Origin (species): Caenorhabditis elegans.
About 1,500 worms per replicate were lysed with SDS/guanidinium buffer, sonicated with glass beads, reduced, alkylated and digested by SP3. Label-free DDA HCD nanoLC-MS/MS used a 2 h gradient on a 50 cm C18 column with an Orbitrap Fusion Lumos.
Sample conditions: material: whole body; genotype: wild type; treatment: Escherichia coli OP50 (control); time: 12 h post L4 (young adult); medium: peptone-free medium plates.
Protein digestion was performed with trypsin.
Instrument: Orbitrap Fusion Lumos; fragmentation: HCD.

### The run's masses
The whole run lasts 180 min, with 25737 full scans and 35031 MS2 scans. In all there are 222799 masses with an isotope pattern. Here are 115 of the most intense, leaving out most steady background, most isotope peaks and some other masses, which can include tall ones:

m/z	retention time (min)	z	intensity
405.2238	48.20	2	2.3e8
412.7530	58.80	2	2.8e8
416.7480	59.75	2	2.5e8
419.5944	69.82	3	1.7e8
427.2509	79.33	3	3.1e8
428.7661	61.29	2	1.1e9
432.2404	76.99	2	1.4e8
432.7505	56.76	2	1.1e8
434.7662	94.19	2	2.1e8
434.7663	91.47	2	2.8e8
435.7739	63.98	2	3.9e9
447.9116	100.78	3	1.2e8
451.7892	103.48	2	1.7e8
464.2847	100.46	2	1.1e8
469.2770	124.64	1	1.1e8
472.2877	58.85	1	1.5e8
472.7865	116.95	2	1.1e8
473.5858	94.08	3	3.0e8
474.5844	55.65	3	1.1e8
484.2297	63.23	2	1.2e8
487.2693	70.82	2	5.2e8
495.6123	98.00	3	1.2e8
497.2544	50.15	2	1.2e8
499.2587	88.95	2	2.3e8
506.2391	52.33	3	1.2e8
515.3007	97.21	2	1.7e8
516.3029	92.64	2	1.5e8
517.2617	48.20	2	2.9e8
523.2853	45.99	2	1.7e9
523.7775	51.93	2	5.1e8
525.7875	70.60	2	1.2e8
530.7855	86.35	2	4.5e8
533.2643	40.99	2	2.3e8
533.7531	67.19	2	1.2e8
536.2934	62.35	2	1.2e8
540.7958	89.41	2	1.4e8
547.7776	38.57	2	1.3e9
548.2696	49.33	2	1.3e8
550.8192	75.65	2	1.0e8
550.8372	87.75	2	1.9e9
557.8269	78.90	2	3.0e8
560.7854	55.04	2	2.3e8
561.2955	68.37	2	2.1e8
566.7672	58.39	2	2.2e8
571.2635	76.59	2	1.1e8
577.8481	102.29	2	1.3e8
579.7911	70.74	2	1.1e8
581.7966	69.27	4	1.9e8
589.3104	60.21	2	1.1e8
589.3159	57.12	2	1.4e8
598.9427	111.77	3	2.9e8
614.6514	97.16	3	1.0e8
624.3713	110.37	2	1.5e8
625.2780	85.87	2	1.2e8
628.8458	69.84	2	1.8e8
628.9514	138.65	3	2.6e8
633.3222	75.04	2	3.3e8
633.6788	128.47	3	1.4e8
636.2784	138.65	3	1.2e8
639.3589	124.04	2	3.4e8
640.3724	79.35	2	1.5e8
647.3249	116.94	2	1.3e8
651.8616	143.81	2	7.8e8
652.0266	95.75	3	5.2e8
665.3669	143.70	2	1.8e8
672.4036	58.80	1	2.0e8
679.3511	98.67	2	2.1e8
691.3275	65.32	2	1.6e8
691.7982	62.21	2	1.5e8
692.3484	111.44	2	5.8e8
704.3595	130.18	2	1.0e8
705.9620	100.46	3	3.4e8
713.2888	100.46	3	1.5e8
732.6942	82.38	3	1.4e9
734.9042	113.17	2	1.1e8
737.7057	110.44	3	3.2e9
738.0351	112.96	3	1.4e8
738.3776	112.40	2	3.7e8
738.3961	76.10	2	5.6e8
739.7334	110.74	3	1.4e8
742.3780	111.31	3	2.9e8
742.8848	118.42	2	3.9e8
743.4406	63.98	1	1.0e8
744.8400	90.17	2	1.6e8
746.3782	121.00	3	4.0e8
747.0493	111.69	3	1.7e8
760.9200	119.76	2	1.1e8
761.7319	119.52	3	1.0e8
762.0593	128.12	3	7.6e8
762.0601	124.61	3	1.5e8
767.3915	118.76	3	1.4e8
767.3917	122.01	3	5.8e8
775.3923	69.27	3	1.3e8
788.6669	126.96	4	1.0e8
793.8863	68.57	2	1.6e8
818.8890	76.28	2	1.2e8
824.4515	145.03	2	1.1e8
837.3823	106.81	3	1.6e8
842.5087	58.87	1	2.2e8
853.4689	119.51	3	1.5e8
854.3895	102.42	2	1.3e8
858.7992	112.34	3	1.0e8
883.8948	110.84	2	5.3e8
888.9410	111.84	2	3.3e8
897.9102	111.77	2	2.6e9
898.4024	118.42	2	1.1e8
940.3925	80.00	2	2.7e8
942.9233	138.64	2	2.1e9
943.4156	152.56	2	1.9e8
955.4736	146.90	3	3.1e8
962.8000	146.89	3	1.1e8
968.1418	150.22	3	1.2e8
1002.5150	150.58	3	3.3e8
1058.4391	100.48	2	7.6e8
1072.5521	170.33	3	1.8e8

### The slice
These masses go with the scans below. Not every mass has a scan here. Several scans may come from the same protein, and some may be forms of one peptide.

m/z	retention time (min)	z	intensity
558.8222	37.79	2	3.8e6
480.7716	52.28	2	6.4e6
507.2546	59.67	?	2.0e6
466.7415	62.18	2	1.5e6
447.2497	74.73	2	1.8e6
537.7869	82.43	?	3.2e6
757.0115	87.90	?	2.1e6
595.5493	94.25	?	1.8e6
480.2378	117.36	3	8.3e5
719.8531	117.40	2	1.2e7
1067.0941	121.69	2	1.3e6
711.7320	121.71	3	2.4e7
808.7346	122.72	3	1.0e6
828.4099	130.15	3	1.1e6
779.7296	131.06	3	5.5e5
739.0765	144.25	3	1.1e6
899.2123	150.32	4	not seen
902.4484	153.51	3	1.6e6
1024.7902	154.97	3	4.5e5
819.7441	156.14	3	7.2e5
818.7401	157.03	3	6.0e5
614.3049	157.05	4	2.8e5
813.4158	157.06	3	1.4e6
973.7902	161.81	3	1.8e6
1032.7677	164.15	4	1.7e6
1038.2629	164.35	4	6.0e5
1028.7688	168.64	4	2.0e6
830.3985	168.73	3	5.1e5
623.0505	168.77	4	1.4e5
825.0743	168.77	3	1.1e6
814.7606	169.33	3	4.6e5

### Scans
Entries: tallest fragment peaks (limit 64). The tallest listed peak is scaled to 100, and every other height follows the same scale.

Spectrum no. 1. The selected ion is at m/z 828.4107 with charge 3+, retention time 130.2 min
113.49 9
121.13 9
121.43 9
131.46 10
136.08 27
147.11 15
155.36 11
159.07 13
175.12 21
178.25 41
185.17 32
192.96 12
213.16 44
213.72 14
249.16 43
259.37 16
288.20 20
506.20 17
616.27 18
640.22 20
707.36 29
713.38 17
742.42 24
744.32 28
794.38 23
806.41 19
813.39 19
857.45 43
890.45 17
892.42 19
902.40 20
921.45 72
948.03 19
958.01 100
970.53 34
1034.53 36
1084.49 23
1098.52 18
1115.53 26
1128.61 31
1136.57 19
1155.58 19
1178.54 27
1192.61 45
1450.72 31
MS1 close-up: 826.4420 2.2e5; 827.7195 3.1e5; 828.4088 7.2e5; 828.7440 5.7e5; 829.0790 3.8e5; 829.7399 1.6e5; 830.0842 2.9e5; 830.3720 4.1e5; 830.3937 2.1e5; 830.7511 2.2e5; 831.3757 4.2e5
Putative IDs:
- IYPEEM[Oxidation]IQTGISAIDVM[Oxidation]NSIAR (0.90)
From: V-type proton ATPase subunit B 1 (vha-12, Q19626) (or a close relative)
Assignments:
136.08	Imm-Y
175.12	y1
249.16	a2
616.27	int. PEEM[Oxidation]I
707.36	y6
742.42	y7-CH4SO
806.41	y7
857.45	y8-CH4SO
892.42	b7
921.45	y8
970.53	y9-CH4SO
1034.53	y9
1128.61	y11-CH4SO
1178.54	b10
1192.61	y11

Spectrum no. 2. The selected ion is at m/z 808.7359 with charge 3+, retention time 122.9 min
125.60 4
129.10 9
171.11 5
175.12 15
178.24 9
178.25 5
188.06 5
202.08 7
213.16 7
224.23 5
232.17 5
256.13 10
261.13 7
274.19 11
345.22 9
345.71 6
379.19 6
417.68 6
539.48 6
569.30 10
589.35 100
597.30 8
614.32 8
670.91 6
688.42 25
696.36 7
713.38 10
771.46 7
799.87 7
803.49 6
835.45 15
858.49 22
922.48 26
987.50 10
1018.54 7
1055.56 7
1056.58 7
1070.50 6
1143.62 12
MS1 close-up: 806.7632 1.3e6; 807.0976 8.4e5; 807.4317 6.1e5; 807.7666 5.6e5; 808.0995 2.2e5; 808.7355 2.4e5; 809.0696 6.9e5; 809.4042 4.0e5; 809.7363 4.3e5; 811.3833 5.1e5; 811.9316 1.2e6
Putative IDs:
- LGESNIVLAGGTENM[Oxidation]SM[Oxidation]VPFAVR (0.99)
From: 3-ketoacyl-CoA thiolase, mitochondrial (acaa-2, O45552)
Assignments:
171.11	b2
175.12	y1
202.08	int. SN
213.16	int. IV
274.19	y2
345.22	y3
589.35	y5
597.30	b6-NH3
614.32	b6
688.42	y6
696.36	b7-NH3
713.38	b7
799.87	y15^2
835.45	y7
922.48	y8

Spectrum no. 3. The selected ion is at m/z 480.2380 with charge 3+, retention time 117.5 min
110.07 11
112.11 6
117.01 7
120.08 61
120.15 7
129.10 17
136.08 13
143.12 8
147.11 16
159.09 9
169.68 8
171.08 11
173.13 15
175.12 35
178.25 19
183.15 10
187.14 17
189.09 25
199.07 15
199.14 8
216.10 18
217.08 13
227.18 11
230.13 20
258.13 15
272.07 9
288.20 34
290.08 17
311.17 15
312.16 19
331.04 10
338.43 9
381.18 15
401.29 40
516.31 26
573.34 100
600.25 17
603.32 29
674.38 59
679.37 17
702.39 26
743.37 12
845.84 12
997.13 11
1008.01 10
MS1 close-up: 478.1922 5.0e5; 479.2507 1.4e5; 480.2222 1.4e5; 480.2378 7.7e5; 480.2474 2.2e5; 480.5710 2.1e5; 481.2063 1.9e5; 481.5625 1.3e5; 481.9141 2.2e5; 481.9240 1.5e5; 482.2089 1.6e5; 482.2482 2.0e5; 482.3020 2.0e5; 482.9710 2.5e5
Putative IDs:
- NTIC[Carbamidomethyl]EFTGDILR (0.99)
From: V-type proton ATPase subunit B 1 (vha-12, Q19626)
Assignments:
120.08	Imm-F
175.12	y1
199.07	b2-NH3
216.10	b2
227.18	int. IL
288.20	y2
290.08	int. C[Carbamidomethyl]E
311.17	b3-H2O
312.16	b3-NH3
401.29	y3
516.31	y4
573.34	y5
600.25	b5-H2O
674.38	y6

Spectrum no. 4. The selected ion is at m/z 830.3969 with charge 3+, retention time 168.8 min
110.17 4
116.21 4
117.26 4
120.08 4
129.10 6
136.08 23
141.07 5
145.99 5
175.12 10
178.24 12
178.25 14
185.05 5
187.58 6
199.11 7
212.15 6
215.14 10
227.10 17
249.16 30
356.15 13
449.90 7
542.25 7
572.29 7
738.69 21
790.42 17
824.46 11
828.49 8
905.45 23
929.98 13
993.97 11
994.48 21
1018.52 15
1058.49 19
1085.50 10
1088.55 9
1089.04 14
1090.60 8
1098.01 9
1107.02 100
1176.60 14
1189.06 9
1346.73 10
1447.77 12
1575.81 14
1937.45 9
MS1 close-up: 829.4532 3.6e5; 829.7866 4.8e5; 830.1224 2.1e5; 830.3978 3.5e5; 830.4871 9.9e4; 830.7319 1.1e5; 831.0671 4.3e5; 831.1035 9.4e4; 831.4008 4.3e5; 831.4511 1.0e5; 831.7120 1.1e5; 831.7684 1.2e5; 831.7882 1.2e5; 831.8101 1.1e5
Putative IDs:
- IYPEEMIQTGISAIDVMNSIAR, carrying a calcium ion in place of two protons (+37.947 Da) at an undetermined site (0.90)
From: V-type proton ATPase subunit B 1 (vha-12, Q19626) (or a close relative)
Assignments:
136.08	Imm-Y
175.12	y1
199.11	int. PE-CO
227.10	int. PE
249.16	a2
790.42	y7
905.45	y8
993.97	y18^2
1018.52	y9
1058.49	y19^2
1098.01	y20-H2O^2
1107.02	y20^2
1176.60	y11
1346.73	y13
1447.77	y14
1575.81	y15

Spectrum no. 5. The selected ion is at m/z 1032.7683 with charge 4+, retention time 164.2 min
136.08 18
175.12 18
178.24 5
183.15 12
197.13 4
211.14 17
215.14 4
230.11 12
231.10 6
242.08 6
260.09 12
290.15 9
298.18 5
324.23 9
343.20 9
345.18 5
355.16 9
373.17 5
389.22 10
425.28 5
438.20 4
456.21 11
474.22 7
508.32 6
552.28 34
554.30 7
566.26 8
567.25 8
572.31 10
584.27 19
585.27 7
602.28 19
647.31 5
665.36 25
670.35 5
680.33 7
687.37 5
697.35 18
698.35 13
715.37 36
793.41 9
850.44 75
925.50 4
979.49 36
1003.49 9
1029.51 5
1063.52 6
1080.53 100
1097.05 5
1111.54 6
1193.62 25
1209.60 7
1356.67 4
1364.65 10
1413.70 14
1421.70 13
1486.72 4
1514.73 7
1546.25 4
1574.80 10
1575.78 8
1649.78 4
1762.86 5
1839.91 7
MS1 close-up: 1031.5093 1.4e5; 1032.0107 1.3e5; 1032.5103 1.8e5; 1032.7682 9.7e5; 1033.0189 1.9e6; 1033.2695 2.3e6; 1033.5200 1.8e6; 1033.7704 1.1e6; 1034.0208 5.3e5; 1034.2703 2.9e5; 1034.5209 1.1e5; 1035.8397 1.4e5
Putative IDs:
- DGSITQIPILTM[Oxidation]PNDDITHPIPDLTGYITEGQIYVDR (0.99)
From: V-type proton ATPase subunit B 1 (vha-12, Q19626)
Assignments:
136.08	Imm-Y
175.12	y1
183.15	int. IP-CO
197.13	int. IT-H2O
211.14	int. IP
215.14	int. IT
230.11	int. TQ
231.10	int. TE
242.08	b3-H2O
260.09	b3
290.15	y2
324.23	int. IPI
343.20	int. ITQ
345.18	a4
355.16	b4-H2O
373.17	b4
389.22	y3
425.28	int. PILT
456.21	b5-H2O
474.22	b5
552.28	y4
572.31	int. PILTM[Oxidation]
584.27	b6-H2O
602.28	b6
647.31	int. PDLTGY
665.36	y5
687.37	a7
697.35	b7-H2O
698.35	b7-NH3
715.37	b7
793.41	y6
850.44	y7
925.50	b9
979.49	y8
1063.52	y9-NH3
1080.53	y9
1193.62	y10
1356.67	y11
1364.65	y24-NH3^2
1413.70	y12
1421.70	y25^2
1486.72	y26-NH3^2
1514.73	y13
1839.91	y16

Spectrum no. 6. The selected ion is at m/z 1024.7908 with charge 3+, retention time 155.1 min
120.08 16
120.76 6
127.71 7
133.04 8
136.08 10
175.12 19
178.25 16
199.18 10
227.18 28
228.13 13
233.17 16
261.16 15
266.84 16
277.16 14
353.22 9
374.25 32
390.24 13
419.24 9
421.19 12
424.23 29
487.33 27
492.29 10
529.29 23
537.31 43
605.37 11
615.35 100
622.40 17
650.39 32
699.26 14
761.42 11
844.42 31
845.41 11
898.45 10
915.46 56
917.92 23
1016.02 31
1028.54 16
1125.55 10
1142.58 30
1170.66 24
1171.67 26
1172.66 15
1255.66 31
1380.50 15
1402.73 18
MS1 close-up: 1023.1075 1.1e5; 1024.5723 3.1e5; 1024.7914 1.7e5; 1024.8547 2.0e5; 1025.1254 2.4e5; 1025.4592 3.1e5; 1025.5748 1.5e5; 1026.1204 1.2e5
Putative IDs:
- QDFEEN[Deamidated]GSM[Oxidation]ENVC[Carbamidomethyl]LFLNLANDPTIER (0.80)
- QDFEENGSM[Oxidation]EN[Deamidated]VC[Carbamidomethyl]LFLNLANDPTIER (0.05)
From: V-type proton ATPase subunit B 1 (vha-12, Q19626)
Assignments for the leading candidate:
120.08	Imm-F
133.04	Imm-C(cam)
175.12	y1
374.25	int. LFL
421.19	int. C[Carbamidomethyl]LF
615.35	y5
844.42	y7
915.46	y8
1028.54	y9
1125.55	y10-NH3
1142.58	y10
1255.66	y11
1380.50	b12-NH3
1402.73	y12

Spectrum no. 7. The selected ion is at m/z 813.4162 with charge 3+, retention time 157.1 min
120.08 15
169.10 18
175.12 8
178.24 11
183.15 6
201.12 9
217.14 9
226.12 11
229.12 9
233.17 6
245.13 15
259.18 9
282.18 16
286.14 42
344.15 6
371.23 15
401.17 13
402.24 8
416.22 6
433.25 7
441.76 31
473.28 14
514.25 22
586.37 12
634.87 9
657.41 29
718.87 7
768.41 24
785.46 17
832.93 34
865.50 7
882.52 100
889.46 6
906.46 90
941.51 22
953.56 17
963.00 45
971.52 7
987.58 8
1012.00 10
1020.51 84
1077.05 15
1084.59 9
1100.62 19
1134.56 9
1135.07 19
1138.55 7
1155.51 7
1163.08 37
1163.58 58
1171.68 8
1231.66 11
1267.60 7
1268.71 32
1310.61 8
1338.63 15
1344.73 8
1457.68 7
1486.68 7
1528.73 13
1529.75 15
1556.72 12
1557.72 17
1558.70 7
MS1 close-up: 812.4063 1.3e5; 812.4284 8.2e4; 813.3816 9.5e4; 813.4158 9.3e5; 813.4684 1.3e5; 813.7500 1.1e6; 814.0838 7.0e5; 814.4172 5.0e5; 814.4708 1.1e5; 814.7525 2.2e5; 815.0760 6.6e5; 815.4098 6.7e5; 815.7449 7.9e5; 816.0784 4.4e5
Putative IDs:
- IGDIDIFEVNEAFAPQALAVQR with a sodium ion in place of a proton (+21.982 Da); the site is not settled (0.90)
From: 3-ketoacyl-CoA thiolase, mitochondrial (acaa-2, O45552)
Assignments:
120.08	Imm-F
169.10	int. AP
175.12	y1
201.12	int. DI-CO
226.12	int. PQ
229.12	int. DI
286.14	b3
344.15	int. DID
401.17	int. GDID
402.24	y3
433.25	y8-NH3^2
441.76	y8^2
473.28	y4
514.25	b5
586.37	y5
657.41	y6
718.87	y13^2
768.41	y14^2
785.46	y7
832.93	y15^2
865.50	y8-NH3
882.52	y8
906.46	y16^2
953.56	y9
963.00	y17^2
1012.00	y18-NH3^2
1020.51	y18^2
1077.05	y19^2
1100.62	y10
1134.56	y20^2
1135.07	y20^2 13C
1163.08	y21^2
1163.58	y21^2 13C
1267.60	b11
1338.63	b12
1528.73	a14
1529.75	a14 13C
1556.72	b14
1557.72	b14 13C

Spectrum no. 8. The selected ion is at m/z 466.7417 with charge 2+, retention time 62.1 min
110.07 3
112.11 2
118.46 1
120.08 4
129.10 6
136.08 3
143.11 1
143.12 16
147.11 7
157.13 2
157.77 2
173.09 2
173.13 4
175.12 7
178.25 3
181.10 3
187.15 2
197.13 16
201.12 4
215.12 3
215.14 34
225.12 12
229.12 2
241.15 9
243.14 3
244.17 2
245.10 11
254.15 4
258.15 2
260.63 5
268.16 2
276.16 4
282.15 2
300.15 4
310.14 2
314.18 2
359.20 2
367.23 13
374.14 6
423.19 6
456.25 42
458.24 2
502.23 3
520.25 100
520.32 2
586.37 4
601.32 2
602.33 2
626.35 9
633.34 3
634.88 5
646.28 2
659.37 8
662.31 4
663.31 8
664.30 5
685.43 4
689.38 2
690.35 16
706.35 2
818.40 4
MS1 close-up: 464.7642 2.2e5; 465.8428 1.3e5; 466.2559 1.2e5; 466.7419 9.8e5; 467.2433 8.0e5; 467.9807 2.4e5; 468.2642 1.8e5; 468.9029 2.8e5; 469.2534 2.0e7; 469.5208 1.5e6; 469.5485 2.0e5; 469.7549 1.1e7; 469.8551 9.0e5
Putative IDs:
- ELGIPM[Oxidation]EK (0.99)
From: 3-ketoacyl-CoA thiolase, mitochondrial (acaa-2, O45552)
Assignments:
129.10	y1-H2O
147.11	y1
215.14	a2
225.12	b2-H2O
243.14	b2
245.10	int. PM[Oxidation]
258.15	y2-H2O
260.63	y4^2
268.16	int. GIP
276.16	y2
282.15	b3-H2O
300.15	b3
359.20	y3-CH4SO
374.14	int. PM[Oxidation]E
423.19	y3
456.25	y4-CH4SO
502.23	y4-H2O
520.25	y4
626.35	y6-CH4SO
633.34	y5
690.35	y6

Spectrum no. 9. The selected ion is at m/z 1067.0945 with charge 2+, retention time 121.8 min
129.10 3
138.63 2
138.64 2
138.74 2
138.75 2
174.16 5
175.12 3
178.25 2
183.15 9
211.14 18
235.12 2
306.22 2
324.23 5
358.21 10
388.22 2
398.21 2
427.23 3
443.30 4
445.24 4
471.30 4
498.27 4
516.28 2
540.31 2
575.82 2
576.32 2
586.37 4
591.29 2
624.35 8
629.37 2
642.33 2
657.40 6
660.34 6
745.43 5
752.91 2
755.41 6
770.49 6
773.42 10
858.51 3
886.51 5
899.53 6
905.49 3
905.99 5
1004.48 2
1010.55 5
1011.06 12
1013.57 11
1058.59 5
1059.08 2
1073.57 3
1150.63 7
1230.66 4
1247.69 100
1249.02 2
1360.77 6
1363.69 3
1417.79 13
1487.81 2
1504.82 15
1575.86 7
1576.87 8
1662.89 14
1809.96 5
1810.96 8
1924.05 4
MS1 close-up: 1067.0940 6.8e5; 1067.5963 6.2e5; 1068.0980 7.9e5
Putative IDs:
- IPIFSASGLPHNEIAAQIVR (0.99)
From: V-type proton ATPase subunit B 1 (vha-12, Q19626)
Assignments:
175.12	y1
183.15	a2
211.14	b2
235.12	int. PH
306.22	b3-H2O
324.23	b3
358.21	int. PIF
443.30	a4
445.24	int. PIFS
471.30	b4
516.28	int. PIFSA
540.31	b5-H2O
575.82	y10^2
576.32	y10^2 13C
586.37	y5
591.29	int. PHNEI
624.35	y11^2
629.37	b6
657.40	y6
745.43	a8
752.91	y14^2
755.41	b8-H2O
770.49	y7
773.42	b8
858.51	a9
886.51	b9
899.53	y8
905.49	y17^2
905.99	y17^2 13C
1010.55	y19^2
1013.57	y9
1058.59	precursor-NH3^2
1150.63	y10
1230.66	y11-NH3
1247.69	y11
1360.77	y12
1363.69	b13
1417.79	y13
1487.81	y14-NH3
1504.82	y14
1575.86	y15
1576.87	y15 13C
1662.89	y16
1809.96	y17
1810.96	y17 13C

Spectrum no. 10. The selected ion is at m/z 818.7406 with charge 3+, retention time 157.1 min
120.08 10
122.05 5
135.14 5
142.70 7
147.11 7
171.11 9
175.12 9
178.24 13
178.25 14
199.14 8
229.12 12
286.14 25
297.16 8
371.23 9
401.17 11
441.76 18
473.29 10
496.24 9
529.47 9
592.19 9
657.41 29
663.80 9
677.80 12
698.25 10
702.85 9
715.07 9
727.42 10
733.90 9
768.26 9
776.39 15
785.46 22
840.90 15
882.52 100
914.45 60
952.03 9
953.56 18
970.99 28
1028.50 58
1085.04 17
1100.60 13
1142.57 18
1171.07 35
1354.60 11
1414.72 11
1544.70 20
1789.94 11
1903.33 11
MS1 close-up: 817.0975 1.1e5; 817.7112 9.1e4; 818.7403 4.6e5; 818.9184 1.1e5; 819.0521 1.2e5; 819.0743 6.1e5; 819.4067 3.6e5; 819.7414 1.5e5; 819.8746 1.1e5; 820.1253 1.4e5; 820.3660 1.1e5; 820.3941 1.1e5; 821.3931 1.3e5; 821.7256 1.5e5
Relative to scan 7, the neutral mass is about 15.97 Da heavier. Shared peaks include that scan's b3, y1, y4, y6, y7, y8, y8^2 and y9. Moved by the same mass, divided by the ion's charge: scan 7's b12 to 1354.60, y14^2 to 776.39, y16^2 to 914.45, y17^2 to 970.99, y18^2 to 1028.50.
Putative IDs:
- IGDIDIFEVNEAFAPQALAVQR, carrying a potassium ion in place of a proton (+37.956 Da) at an undetermined site (0.90)
From: 3-ketoacyl-CoA thiolase, mitochondrial (acaa-2, O45552)
Assignments:
120.08	Imm-F
171.11	b2
175.12	y1
229.12	int. DI
286.14	b3
297.16	int. APQ
401.17	int. GDID
441.76	y8^2
473.29	y4
496.24	b5-H2O
657.41	y6
776.39	y14^2
785.46	y7
882.52	y8
914.45	y16^2
953.56	y9
970.99	y17^2
1028.50	y18^2
1085.04	y19^2
1142.57	y20^2
1171.07	y21^2
1354.60	b12

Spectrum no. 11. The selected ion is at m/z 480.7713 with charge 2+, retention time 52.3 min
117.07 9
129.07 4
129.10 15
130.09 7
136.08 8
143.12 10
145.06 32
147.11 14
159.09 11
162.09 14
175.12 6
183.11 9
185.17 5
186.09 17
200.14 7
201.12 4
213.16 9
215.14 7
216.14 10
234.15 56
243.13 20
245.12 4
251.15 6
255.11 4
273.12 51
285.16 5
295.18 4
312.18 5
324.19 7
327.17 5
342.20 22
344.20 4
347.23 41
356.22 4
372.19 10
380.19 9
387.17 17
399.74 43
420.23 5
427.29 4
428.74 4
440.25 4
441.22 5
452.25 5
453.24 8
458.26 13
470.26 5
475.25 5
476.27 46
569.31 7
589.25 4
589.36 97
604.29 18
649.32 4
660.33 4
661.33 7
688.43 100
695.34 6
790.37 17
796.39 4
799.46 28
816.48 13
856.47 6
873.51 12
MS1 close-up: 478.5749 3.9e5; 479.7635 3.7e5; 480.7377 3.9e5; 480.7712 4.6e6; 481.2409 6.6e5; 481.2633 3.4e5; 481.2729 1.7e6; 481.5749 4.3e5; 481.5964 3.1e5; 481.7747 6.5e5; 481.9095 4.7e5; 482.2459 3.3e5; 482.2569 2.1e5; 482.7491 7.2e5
Putative IDs:
- SGQVLEISK (0.99)
From: V-type proton ATPase subunit B 1 (vha-12, Q19626)
Assignments:
117.07	a2
129.10	y1-H2O
130.09	y1-NH3
145.06	b2
147.11	y1
183.11	int. IS-H2O
185.17	int. VL-CO
186.09	int. GQ
201.12	int. IS
213.16	int. VL
215.14	int. LE-CO
216.14	y2-H2O
234.15	y2
243.13	int. LE
245.12	a3
255.11	b3-H2O
273.12	b3
285.16	int. GQV
295.18	y5^2
324.19	int. VLE-H2O
342.20	int. VLE
344.20	a4
347.23	y3
356.22	int. LEI
372.19	b4
399.74	y7-H2O^2
428.74	y8-NH3^2
458.26	y4-H2O
470.26	int. QVLE
476.27	y4
589.36	y5
688.43	y6
799.46	y7-NH3
816.48	y7
856.47	y8-NH3
873.51	y8

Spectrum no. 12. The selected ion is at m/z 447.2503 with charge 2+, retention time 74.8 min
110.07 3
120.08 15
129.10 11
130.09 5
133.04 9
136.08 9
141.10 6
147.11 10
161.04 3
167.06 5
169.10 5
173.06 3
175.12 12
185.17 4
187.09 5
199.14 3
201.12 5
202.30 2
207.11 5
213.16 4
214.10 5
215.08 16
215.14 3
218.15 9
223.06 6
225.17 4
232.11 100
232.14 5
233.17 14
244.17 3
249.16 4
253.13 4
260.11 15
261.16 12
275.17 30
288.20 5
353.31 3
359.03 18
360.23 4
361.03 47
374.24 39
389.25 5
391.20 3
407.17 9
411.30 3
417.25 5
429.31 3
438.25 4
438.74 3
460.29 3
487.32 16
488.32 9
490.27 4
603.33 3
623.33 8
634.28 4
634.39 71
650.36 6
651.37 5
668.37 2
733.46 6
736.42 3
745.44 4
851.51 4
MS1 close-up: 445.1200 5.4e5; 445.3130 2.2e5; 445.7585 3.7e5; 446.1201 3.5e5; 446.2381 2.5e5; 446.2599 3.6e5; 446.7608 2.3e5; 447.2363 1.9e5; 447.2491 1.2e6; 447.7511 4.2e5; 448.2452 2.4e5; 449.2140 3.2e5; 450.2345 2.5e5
Putative IDs:
- C[Carbamidomethyl]VFIVGAK (0.99)
From: 3-ketoacyl-CoA thiolase, mitochondrial (acaa-2, O45552)
Assignments:
120.08	Imm-F
129.10	y1-H2O
130.09	y1-NH3
133.04	a1
147.11	y1
185.17	int. IV-CO
201.12	y2-NH3
213.16	int. IV
218.15	y2
232.11	a2
233.17	int. FI-CO
244.17	y5^2
260.11	b2
261.16	int. FI
275.17	y3
360.23	int. VFI
374.24	y4
407.17	b3
417.25	int. FIVG
438.25	precursor-H2O^2
487.32	y5
634.39	y6
733.46	y7

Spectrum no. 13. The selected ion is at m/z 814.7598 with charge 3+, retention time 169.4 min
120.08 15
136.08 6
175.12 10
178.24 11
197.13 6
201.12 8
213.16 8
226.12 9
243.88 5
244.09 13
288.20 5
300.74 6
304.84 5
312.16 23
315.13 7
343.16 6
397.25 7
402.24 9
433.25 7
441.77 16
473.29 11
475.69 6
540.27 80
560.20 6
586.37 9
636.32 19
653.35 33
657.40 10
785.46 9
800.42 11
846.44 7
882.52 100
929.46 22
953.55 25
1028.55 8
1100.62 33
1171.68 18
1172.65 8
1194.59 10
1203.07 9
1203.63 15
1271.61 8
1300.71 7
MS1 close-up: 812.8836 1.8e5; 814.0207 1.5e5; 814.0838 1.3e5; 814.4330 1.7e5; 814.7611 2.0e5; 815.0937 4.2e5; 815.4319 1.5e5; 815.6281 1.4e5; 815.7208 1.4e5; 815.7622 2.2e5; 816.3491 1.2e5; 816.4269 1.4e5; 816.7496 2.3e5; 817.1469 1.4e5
Against scan 7, the neutral mass is about 4.03 Da heavier. Recurring here: that scan's y4, y5, y6, y7, y8, y8^2, y9 and y10. Shifted by that mass: that scan's b11 to 1271.61.
Putative IDs:
- [Delta:H(2)C(2)]-IGDIDIFEVNEAFAPQALAVQR (0.90)
From: 3-ketoacyl-CoA thiolase, mitochondrial (acaa-2, O45552)
Assignments:
120.08	Imm-F
175.12	y1
197.13	b2
226.12	int. PQ
244.09	int. NE
312.16	b3
315.13	int. NEA
343.16	int. EVN
402.24	y3
433.25	y8-NH3^2
441.77	y8^2
473.29	y4
540.27	b5
586.37	y5
653.35	b6
657.40	y6
785.46	y7
800.42	b7
882.52	y8
929.46	b8
953.55	y9
1100.62	y10
1171.68	y11
1271.61	b11
1300.71	y12

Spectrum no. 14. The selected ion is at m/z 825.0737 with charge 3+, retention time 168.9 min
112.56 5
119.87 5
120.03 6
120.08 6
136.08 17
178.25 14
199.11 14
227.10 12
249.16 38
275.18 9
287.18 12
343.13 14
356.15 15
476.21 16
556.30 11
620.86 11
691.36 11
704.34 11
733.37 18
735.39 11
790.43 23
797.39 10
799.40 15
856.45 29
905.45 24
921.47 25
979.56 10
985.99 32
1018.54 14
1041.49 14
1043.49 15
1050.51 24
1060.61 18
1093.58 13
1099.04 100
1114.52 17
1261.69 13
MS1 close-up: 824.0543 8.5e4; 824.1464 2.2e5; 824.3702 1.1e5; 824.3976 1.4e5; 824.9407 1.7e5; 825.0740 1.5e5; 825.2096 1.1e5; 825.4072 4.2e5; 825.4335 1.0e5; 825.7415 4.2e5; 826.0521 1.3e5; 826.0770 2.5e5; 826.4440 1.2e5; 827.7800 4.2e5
Putative IDs: no confident match

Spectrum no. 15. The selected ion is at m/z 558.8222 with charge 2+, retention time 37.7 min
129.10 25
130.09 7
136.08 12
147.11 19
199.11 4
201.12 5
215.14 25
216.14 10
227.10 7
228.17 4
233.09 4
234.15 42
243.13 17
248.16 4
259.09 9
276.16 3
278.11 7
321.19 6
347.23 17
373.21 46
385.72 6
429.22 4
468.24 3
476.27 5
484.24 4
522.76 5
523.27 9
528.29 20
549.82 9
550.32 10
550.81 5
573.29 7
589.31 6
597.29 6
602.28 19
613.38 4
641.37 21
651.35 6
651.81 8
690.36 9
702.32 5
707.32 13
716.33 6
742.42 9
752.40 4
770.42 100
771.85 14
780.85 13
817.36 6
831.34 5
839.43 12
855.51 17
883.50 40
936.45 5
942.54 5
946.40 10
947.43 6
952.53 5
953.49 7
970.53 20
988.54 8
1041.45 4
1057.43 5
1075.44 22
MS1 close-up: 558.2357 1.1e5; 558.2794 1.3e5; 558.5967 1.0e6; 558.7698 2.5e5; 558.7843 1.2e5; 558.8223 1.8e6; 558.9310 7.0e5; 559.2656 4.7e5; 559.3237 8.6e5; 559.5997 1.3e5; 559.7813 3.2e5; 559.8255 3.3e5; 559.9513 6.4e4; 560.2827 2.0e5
Compared with scan 11, this peptide measures about 156.10 Da heavier. Shared peaks include scan 11's y1, y2, y3 and y4. Shifted by that mass: scan 11's b3 to 429.22 (b4 here), b4 to 528.29 (b5 here).
Putative IDs:
- RSGQVLEISK (0.99)
From: V-type proton ATPase subunit B 1 (vha-12, Q19626)
Assignments:
129.10	y1-H2O
130.09	y1-NH3
147.11	y1
201.12	int. IS
216.14	y2-H2O
234.15	y2
321.19	b6^2
347.23	y3
385.72	b7^2
429.22	b4
476.27	y4
528.29	b5
549.82	precursor-H2O^2
550.32	precursor-NH3^2
613.38	a6
641.37	b6
742.42	a7
770.42	b7
855.51	a8
883.50	b8
942.54	a9
952.53	b9-H2O
970.53	b9
Probably mixed in: IEEVKEEDEAEPEK/3 at m/z 558.60, with b2 243.13, y2 276.16, y3 373.21, y5 573.29, y7 817.36, y8 946.40, y9 1075.44

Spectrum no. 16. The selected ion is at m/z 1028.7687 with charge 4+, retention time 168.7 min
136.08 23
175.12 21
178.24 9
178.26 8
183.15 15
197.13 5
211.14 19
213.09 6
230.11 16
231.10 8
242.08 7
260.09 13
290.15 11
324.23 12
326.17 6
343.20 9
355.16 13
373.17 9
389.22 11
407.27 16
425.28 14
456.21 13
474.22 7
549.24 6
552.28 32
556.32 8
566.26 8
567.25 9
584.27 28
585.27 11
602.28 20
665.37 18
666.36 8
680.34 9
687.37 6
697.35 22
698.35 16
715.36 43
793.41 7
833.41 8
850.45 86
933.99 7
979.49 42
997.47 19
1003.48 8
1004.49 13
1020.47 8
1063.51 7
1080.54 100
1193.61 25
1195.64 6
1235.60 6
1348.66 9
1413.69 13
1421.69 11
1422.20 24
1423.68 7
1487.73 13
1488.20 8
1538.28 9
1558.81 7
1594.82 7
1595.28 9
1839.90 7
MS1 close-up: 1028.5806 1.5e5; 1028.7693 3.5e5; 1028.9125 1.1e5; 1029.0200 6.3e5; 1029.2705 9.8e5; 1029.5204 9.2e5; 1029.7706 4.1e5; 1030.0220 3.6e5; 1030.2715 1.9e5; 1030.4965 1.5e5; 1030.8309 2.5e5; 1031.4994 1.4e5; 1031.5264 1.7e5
Compared with scan 5, this peptide measures about 16.00 Da lighter. Shared peaks include that scan's y6, y7, y8, y9, y10, y12, y16 and y25^2.
Putative IDs:
- DGSITQIPILTMPNDDITHPIPDLTGYITEGQIYVDR (0.99)
From: V-type proton ATPase subunit B 1 (vha-12, Q19626)
Assignments:
136.08	Imm-Y
175.12	y1
183.15	int. IP-CO
211.14	int. IP
213.09	int. PD
230.11	int. TQ
231.10	int. TE
242.08	b3-H2O
260.09	b3
290.15	y2
324.23	int. IPI
326.17	int. IPD
343.20	int. ITQ
355.16	b4-H2O
373.17	b4
389.22	y3
425.28	int. PILT
456.21	b5-H2O
474.22	b5
552.28	y4
556.32	int. PILTM
584.27	b6-H2O
602.28	b6
665.37	y5
687.37	a7
697.35	b7-H2O
698.35	b7-NH3
715.36	b7
793.41	y6
833.41	y7-NH3
850.45	y7
979.49	y8
1063.51	y9-NH3
1080.54	y9
1193.61	y10
1413.69	y12
1421.69	y25^2
1422.20	y25^2 13C
1839.90	y16

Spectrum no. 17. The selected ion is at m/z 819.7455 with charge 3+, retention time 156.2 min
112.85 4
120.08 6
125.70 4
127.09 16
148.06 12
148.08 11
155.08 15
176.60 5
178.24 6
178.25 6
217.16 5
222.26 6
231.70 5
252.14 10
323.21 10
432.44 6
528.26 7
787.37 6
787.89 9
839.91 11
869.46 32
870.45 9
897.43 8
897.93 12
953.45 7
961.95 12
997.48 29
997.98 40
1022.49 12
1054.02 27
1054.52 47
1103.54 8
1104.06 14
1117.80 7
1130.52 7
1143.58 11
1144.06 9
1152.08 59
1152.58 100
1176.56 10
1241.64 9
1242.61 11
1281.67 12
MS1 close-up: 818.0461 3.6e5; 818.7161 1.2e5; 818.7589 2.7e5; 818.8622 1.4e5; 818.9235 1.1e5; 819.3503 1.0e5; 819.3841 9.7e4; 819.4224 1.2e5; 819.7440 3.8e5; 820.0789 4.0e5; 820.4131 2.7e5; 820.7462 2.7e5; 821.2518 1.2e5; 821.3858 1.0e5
Putative IDs:
- GPPVLAEDFLDINGQPINPWSR + a sodium ion in place of a proton (+21.982 Da) (site open) (0.40)
From: V-type proton ATPase subunit B 1 (vha-12, Q19626), if the peptide is right
Assignments:
120.08	Imm-F
127.09	a2
155.08	b2
252.14	b3
528.26	y4-NH3
839.91	y14^2
869.46	y7
897.43	y15^2
897.93	y15^2 13C
953.45	y16-NH3^2
961.95	y16^2
997.48	y17^2
997.98	y17^2 13C
1054.02	y18^2
1054.52	y9
1103.54	y19^2
1143.58	y20-NH3^2
1152.08	y20^2
1152.58	y20^2 13C
1176.56	b11
1281.67	y11

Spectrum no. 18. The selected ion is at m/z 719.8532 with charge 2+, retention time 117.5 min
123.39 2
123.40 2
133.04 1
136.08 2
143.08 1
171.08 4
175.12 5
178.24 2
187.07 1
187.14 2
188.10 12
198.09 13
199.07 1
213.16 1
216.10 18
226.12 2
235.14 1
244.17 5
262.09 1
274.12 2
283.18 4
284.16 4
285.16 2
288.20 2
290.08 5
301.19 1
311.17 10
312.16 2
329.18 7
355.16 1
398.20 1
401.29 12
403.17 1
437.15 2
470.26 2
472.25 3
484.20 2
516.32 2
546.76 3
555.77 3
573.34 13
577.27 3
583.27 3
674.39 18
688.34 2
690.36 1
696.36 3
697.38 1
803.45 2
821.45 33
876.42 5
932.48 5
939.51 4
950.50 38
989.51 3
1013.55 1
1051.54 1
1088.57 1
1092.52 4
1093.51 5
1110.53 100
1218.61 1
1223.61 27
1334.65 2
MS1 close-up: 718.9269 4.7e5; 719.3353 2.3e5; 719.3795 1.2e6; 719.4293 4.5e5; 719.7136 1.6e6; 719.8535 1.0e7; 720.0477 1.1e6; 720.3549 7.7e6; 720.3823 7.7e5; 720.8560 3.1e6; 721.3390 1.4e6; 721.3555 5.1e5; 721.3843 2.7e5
The same neutral mass as scan 3, at another charge and at about the same time. Recurring here: that scan's b2, y1, y2, y3, y4, y5 and y6.
Putative IDs:
- NTIC[Carbamidomethyl]EFTGDILR (0.99)
From: V-type proton ATPase subunit B 1 (vha-12, Q19626)
Assignments:
133.04	Imm-C(cam)
175.12	y1
188.10	a2
198.09	b2-H2O
199.07	b2-NH3
216.10	b2
262.09	int. C[Carbamidomethyl]E-CO
274.12	int. IC[Carbamidomethyl]
288.20	y2
290.08	int. C[Carbamidomethyl]E
301.19	a3
311.17	b3-H2O
312.16	b3-NH3
329.18	b3
401.29	y3
403.17	int. IC[Carbamidomethyl]E
437.15	int. C[Carbamidomethyl]EF
516.32	y4
546.76	y9-H2O^2
555.77	y9^2
573.34	y5
674.39	y6
803.45	y7-H2O
821.45	y7
932.48	y8-H2O
950.50	y8
1092.52	y9-H2O
1093.51	y9-NH3
1110.53	y9
1223.61	y10

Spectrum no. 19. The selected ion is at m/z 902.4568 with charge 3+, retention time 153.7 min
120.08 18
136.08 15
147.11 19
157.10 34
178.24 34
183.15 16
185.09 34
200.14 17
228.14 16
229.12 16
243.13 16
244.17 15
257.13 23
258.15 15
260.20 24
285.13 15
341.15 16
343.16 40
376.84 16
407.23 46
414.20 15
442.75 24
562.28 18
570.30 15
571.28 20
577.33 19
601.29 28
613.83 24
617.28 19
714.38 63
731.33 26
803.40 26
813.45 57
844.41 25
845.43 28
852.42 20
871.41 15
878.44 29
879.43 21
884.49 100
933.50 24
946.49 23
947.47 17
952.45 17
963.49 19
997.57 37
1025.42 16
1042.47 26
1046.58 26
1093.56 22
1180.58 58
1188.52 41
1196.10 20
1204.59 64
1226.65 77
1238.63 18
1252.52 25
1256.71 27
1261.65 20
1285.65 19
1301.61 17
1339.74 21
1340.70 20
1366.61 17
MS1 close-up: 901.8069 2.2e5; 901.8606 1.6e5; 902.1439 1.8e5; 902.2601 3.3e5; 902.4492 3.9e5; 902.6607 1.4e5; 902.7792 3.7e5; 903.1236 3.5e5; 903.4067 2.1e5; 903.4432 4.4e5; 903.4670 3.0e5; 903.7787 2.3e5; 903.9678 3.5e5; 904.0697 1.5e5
Putative IDs: unknown

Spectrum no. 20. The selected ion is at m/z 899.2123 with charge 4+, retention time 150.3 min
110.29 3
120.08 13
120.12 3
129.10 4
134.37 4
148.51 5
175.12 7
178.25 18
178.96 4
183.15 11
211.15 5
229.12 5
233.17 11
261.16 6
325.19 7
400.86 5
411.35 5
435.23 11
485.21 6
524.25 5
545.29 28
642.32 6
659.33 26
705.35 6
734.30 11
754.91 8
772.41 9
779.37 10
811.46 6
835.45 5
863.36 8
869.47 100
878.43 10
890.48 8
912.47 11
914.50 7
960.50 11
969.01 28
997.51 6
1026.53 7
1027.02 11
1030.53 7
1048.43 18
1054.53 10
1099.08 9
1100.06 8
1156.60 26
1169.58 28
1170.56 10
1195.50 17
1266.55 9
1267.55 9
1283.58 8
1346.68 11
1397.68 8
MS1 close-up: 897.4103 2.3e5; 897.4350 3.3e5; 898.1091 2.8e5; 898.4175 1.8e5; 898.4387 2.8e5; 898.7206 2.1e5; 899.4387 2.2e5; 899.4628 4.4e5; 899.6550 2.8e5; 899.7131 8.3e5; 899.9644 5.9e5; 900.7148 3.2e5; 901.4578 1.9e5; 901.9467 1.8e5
Putative IDs:
- IFN[Deamidated]GSGKPIDKGPPVLAEDFLDINGQPINPWSR picked at isotope +1 (0.90)
From: V-type proton ATPase subunit B 1 (vha-12, Q19626)
Assignments:
120.08	Imm-F
175.12	y1
183.15	int. PI-CO
211.15	int. PI
229.12	int. ID
233.17	a2
261.16	b2
325.19	int. PIN
435.23	y7^2
545.29	y4
659.33	y5
705.35	b7
754.91	b15^2
772.41	y6
811.46	b16^2
869.47	y7
960.50	b19-NH3^2
969.01	b19^2
997.51	y8
1030.53	b10
1054.53	y9
1099.08	b21^2
1156.60	b22^2

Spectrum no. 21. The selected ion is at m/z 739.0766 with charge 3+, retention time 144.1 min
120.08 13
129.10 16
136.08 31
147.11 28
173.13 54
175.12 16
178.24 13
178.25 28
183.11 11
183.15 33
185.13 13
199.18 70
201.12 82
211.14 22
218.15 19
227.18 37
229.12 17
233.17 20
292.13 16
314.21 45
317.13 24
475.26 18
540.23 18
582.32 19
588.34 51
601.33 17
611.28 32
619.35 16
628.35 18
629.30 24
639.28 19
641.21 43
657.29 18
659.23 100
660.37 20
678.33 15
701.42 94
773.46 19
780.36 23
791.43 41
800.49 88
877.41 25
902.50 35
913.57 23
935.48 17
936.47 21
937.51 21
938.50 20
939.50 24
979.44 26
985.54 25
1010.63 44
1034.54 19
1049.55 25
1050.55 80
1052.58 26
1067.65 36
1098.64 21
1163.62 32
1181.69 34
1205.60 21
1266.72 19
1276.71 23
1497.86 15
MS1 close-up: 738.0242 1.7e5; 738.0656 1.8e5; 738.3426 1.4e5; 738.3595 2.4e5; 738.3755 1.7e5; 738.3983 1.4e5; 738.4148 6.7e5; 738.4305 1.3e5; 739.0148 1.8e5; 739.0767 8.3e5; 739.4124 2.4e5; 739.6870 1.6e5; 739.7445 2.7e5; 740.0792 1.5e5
Putative IDs:
- LIYQTVC[Carbamidomethyl]GVNGPLVILNDVK (0.99)
From: V-type proton ATPase subunit B 1 (vha-12, Q19626)
Assignments:
129.10	y1-H2O
136.08	Imm-Y
147.11	y1
199.18	a2
227.18	b2
317.13	int. VC[Carbamidomethyl]G
475.26	y4
588.34	y5
601.33	b5-H2O
619.35	b5
701.42	y6
800.49	y7
913.57	y8
935.48	b8
1010.63	y9
1034.54	b9
1067.65	y10
1181.69	y11
1205.60	b11

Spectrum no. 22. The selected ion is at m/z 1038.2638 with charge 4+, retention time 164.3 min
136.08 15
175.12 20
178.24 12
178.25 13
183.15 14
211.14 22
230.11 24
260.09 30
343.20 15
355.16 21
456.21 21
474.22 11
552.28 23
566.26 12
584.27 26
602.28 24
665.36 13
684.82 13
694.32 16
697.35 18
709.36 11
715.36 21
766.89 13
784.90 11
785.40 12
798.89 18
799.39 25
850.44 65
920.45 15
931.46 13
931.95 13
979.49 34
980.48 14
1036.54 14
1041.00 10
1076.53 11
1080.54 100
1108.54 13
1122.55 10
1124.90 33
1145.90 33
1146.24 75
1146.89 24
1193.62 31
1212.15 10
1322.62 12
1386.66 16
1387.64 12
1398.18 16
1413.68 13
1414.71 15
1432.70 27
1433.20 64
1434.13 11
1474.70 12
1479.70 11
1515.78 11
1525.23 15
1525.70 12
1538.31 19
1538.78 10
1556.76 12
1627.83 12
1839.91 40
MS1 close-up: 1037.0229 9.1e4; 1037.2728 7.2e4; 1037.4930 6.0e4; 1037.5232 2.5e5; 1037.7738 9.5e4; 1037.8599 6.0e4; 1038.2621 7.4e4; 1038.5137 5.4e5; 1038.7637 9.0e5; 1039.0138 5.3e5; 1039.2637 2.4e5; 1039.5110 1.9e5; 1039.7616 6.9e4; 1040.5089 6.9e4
Putative IDs:
- DGSITQIPILTM[Oxidation]PNDDITHPIPDLTGYITEGQIYVDR with a sodium ion in place of a proton (+21.982 Da); the site is not settled (0.35)
From: V-type proton ATPase subunit B 1 (vha-12, Q19626), if the peptide is right
Assignments:
136.08	Imm-Y
175.12	y1
183.15	int. IP-CO
211.14	int. IP
230.11	int. TQ
260.09	b3
343.20	int. ITQ
355.16	b4-H2O
456.21	b5-H2O
474.22	b5
552.28	y4
584.27	b6-H2O
602.28	b6
665.36	y5
697.35	b7-H2O
715.36	b7
850.44	y7
920.45	y16^2
979.49	y8
1080.54	y9
1145.90	y30^3
1146.24	y30^3 13C
1193.62	y10
1432.70	y25^2
1433.20	y25^2 13C
1627.83	y14
1839.91	y16

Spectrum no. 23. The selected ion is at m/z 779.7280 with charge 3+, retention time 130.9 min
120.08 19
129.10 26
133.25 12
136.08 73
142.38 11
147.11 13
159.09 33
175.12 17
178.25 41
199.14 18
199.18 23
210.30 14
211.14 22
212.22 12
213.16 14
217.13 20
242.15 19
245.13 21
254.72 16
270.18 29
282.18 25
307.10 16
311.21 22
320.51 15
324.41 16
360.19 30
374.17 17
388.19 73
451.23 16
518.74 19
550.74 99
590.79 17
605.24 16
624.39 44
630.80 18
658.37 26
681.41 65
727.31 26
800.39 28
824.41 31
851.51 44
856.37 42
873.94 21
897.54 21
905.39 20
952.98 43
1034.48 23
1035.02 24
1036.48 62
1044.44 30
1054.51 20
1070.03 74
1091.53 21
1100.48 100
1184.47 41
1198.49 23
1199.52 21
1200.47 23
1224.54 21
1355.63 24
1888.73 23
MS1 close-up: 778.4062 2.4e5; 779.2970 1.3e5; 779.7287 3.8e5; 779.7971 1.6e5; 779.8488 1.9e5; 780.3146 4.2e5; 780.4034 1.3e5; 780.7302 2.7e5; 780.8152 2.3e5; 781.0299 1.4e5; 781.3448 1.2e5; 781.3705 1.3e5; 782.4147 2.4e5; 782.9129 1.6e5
Putative IDs:
- VVAYSAVGC[Carbamidomethyl]DPTIMGIGPAPAIR, carrying a sodium ion in place of a proton (+21.982 Da) at an undetermined site (0.90)
From: 3-ketoacyl-CoA thiolase, mitochondrial (acaa-2, O45552)
Assignments:
136.08	Imm-Y
175.12	y1
199.14	b2
270.18	b3
282.18	int. PAI
624.39	y6
681.41	y7
824.41	y16^2
851.51	y9
873.94	y17^2
952.98	y19^2
1044.44	b10
1070.03	y21^2
1224.54	b12-H2O
1355.63	b13

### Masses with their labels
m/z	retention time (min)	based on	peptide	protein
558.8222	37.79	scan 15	RSGQVLEISK	vha-12
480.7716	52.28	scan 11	SGQVLEISK	vha-12
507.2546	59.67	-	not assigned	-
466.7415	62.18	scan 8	ELGIPM[Oxidation]EK	acaa-2
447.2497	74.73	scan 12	C[Carbamidomethyl]VFIVGAK	acaa-2
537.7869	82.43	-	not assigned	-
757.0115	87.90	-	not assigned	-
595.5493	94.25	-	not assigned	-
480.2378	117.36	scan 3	NTIC[Carbamidomethyl]EFTGDILR	vha-12
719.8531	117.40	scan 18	NTIC[Carbamidomethyl]EFTGDILR	vha-12
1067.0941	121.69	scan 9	IPIFSASGLPHNEIAAQIVR	vha-12
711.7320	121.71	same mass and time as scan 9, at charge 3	IPIFSASGLPHNEIAAQIVR	vha-12
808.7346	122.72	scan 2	LGESNIVLAGGTENM[Oxidation]SM[Oxidation]VPFAVR	acaa-2
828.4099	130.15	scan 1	IYPEEM[Oxidation]IQTGISAIDVM[Oxidation]NSIAR	vha-12 (or a close relative)
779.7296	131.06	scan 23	VVAYSAVGC[Carbamidomethyl]DPTIMGIGPAPAIR with a sodium ion in place of a proton (+21.982 Da); the site is not settled	acaa-2
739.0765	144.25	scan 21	LIYQTVC[Carbamidomethyl]GVNGPLVILNDVK	vha-12
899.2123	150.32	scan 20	IFN[Deamidated]GSGKPIDKGPPVLAEDFLDINGQPINPWSR picked at isotope +1	vha-12
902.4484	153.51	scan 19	not assigned	-
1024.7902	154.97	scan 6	QDFEEN[Deamidated]GSM[Oxidation]ENVC[Carbamidomethyl]LFLNLANDPTIER (uncertain)	vha-12
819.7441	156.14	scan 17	GPPVLAEDFLDINGQPINPWSR with a sodium ion in place of a proton (+21.982 Da); the site is not settled (only a guess)	vha-12, if the peptide is right
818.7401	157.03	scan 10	IGDIDIFEVNEAFAPQALAVQR and a potassium ion in place of a proton (+37.956 Da), position not fixed by the fragments	acaa-2
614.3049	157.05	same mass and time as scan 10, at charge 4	IGDIDIFEVNEAFAPQALAVQR, carrying a potassium ion in place of a proton (+37.956 Da) at an undetermined site	acaa-2
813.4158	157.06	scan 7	IGDIDIFEVNEAFAPQALAVQR and a sodium ion in place of a proton (+21.982 Da), position not fixed by the fragments	acaa-2
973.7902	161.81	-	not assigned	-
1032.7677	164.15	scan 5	DGSITQIPILTM[Oxidation]PNDDITHPIPDLTGYITEGQIYVDR	vha-12
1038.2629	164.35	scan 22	DGSITQIPILTM[Oxidation]PNDDITHPIPDLTGYITEGQIYVDR and a sodium ion in place of a proton (+21.982 Da), position not fixed by the fragments (only a guess)	vha-12, if the peptide is right
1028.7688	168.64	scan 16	DGSITQIPILTMPNDDITHPIPDLTGYITEGQIYVDR	vha-12
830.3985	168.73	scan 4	IYPEEMIQTGISAIDVMNSIAR + a calcium ion in place of two protons (+37.947 Da) (site open)	vha-12 (or a close relative)
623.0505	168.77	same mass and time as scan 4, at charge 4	IYPEEMIQTGISAIDVMNSIAR and a calcium ion in place of two protons (+37.947 Da), position not fixed by the fragments	vha-12 (or a close relative)
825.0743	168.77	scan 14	not assigned	-
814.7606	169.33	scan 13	[Delta:H(2)C(2)]-IGDIDIFEVNEAFAPQALAVQR	acaa-2

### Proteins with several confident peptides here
- Scans 1, 3, 4, 5, 6, 9, 11, 15, 16, 18, 20 and 21: 9 peptides of V-type proton ATPase subunit B 1 (vha-12, Q19626). These scans cover residues 27-46, 64-73, 91-102, 113-167, 171-190, 226-251 and 325-361 of its 491 residues. 1 of the peptides could also come from a close relative. Scans 17 and 22 may belong here too.
- Scans 2, 7, 8, 10, 12, 13 and 23: 5 peptides of 3-ketoacyl-CoA thiolase, mitochondrial (acaa-2, O45552). These scans cover residues 5-12, 107-129, 277-299 and 309-338 of its 394 residues.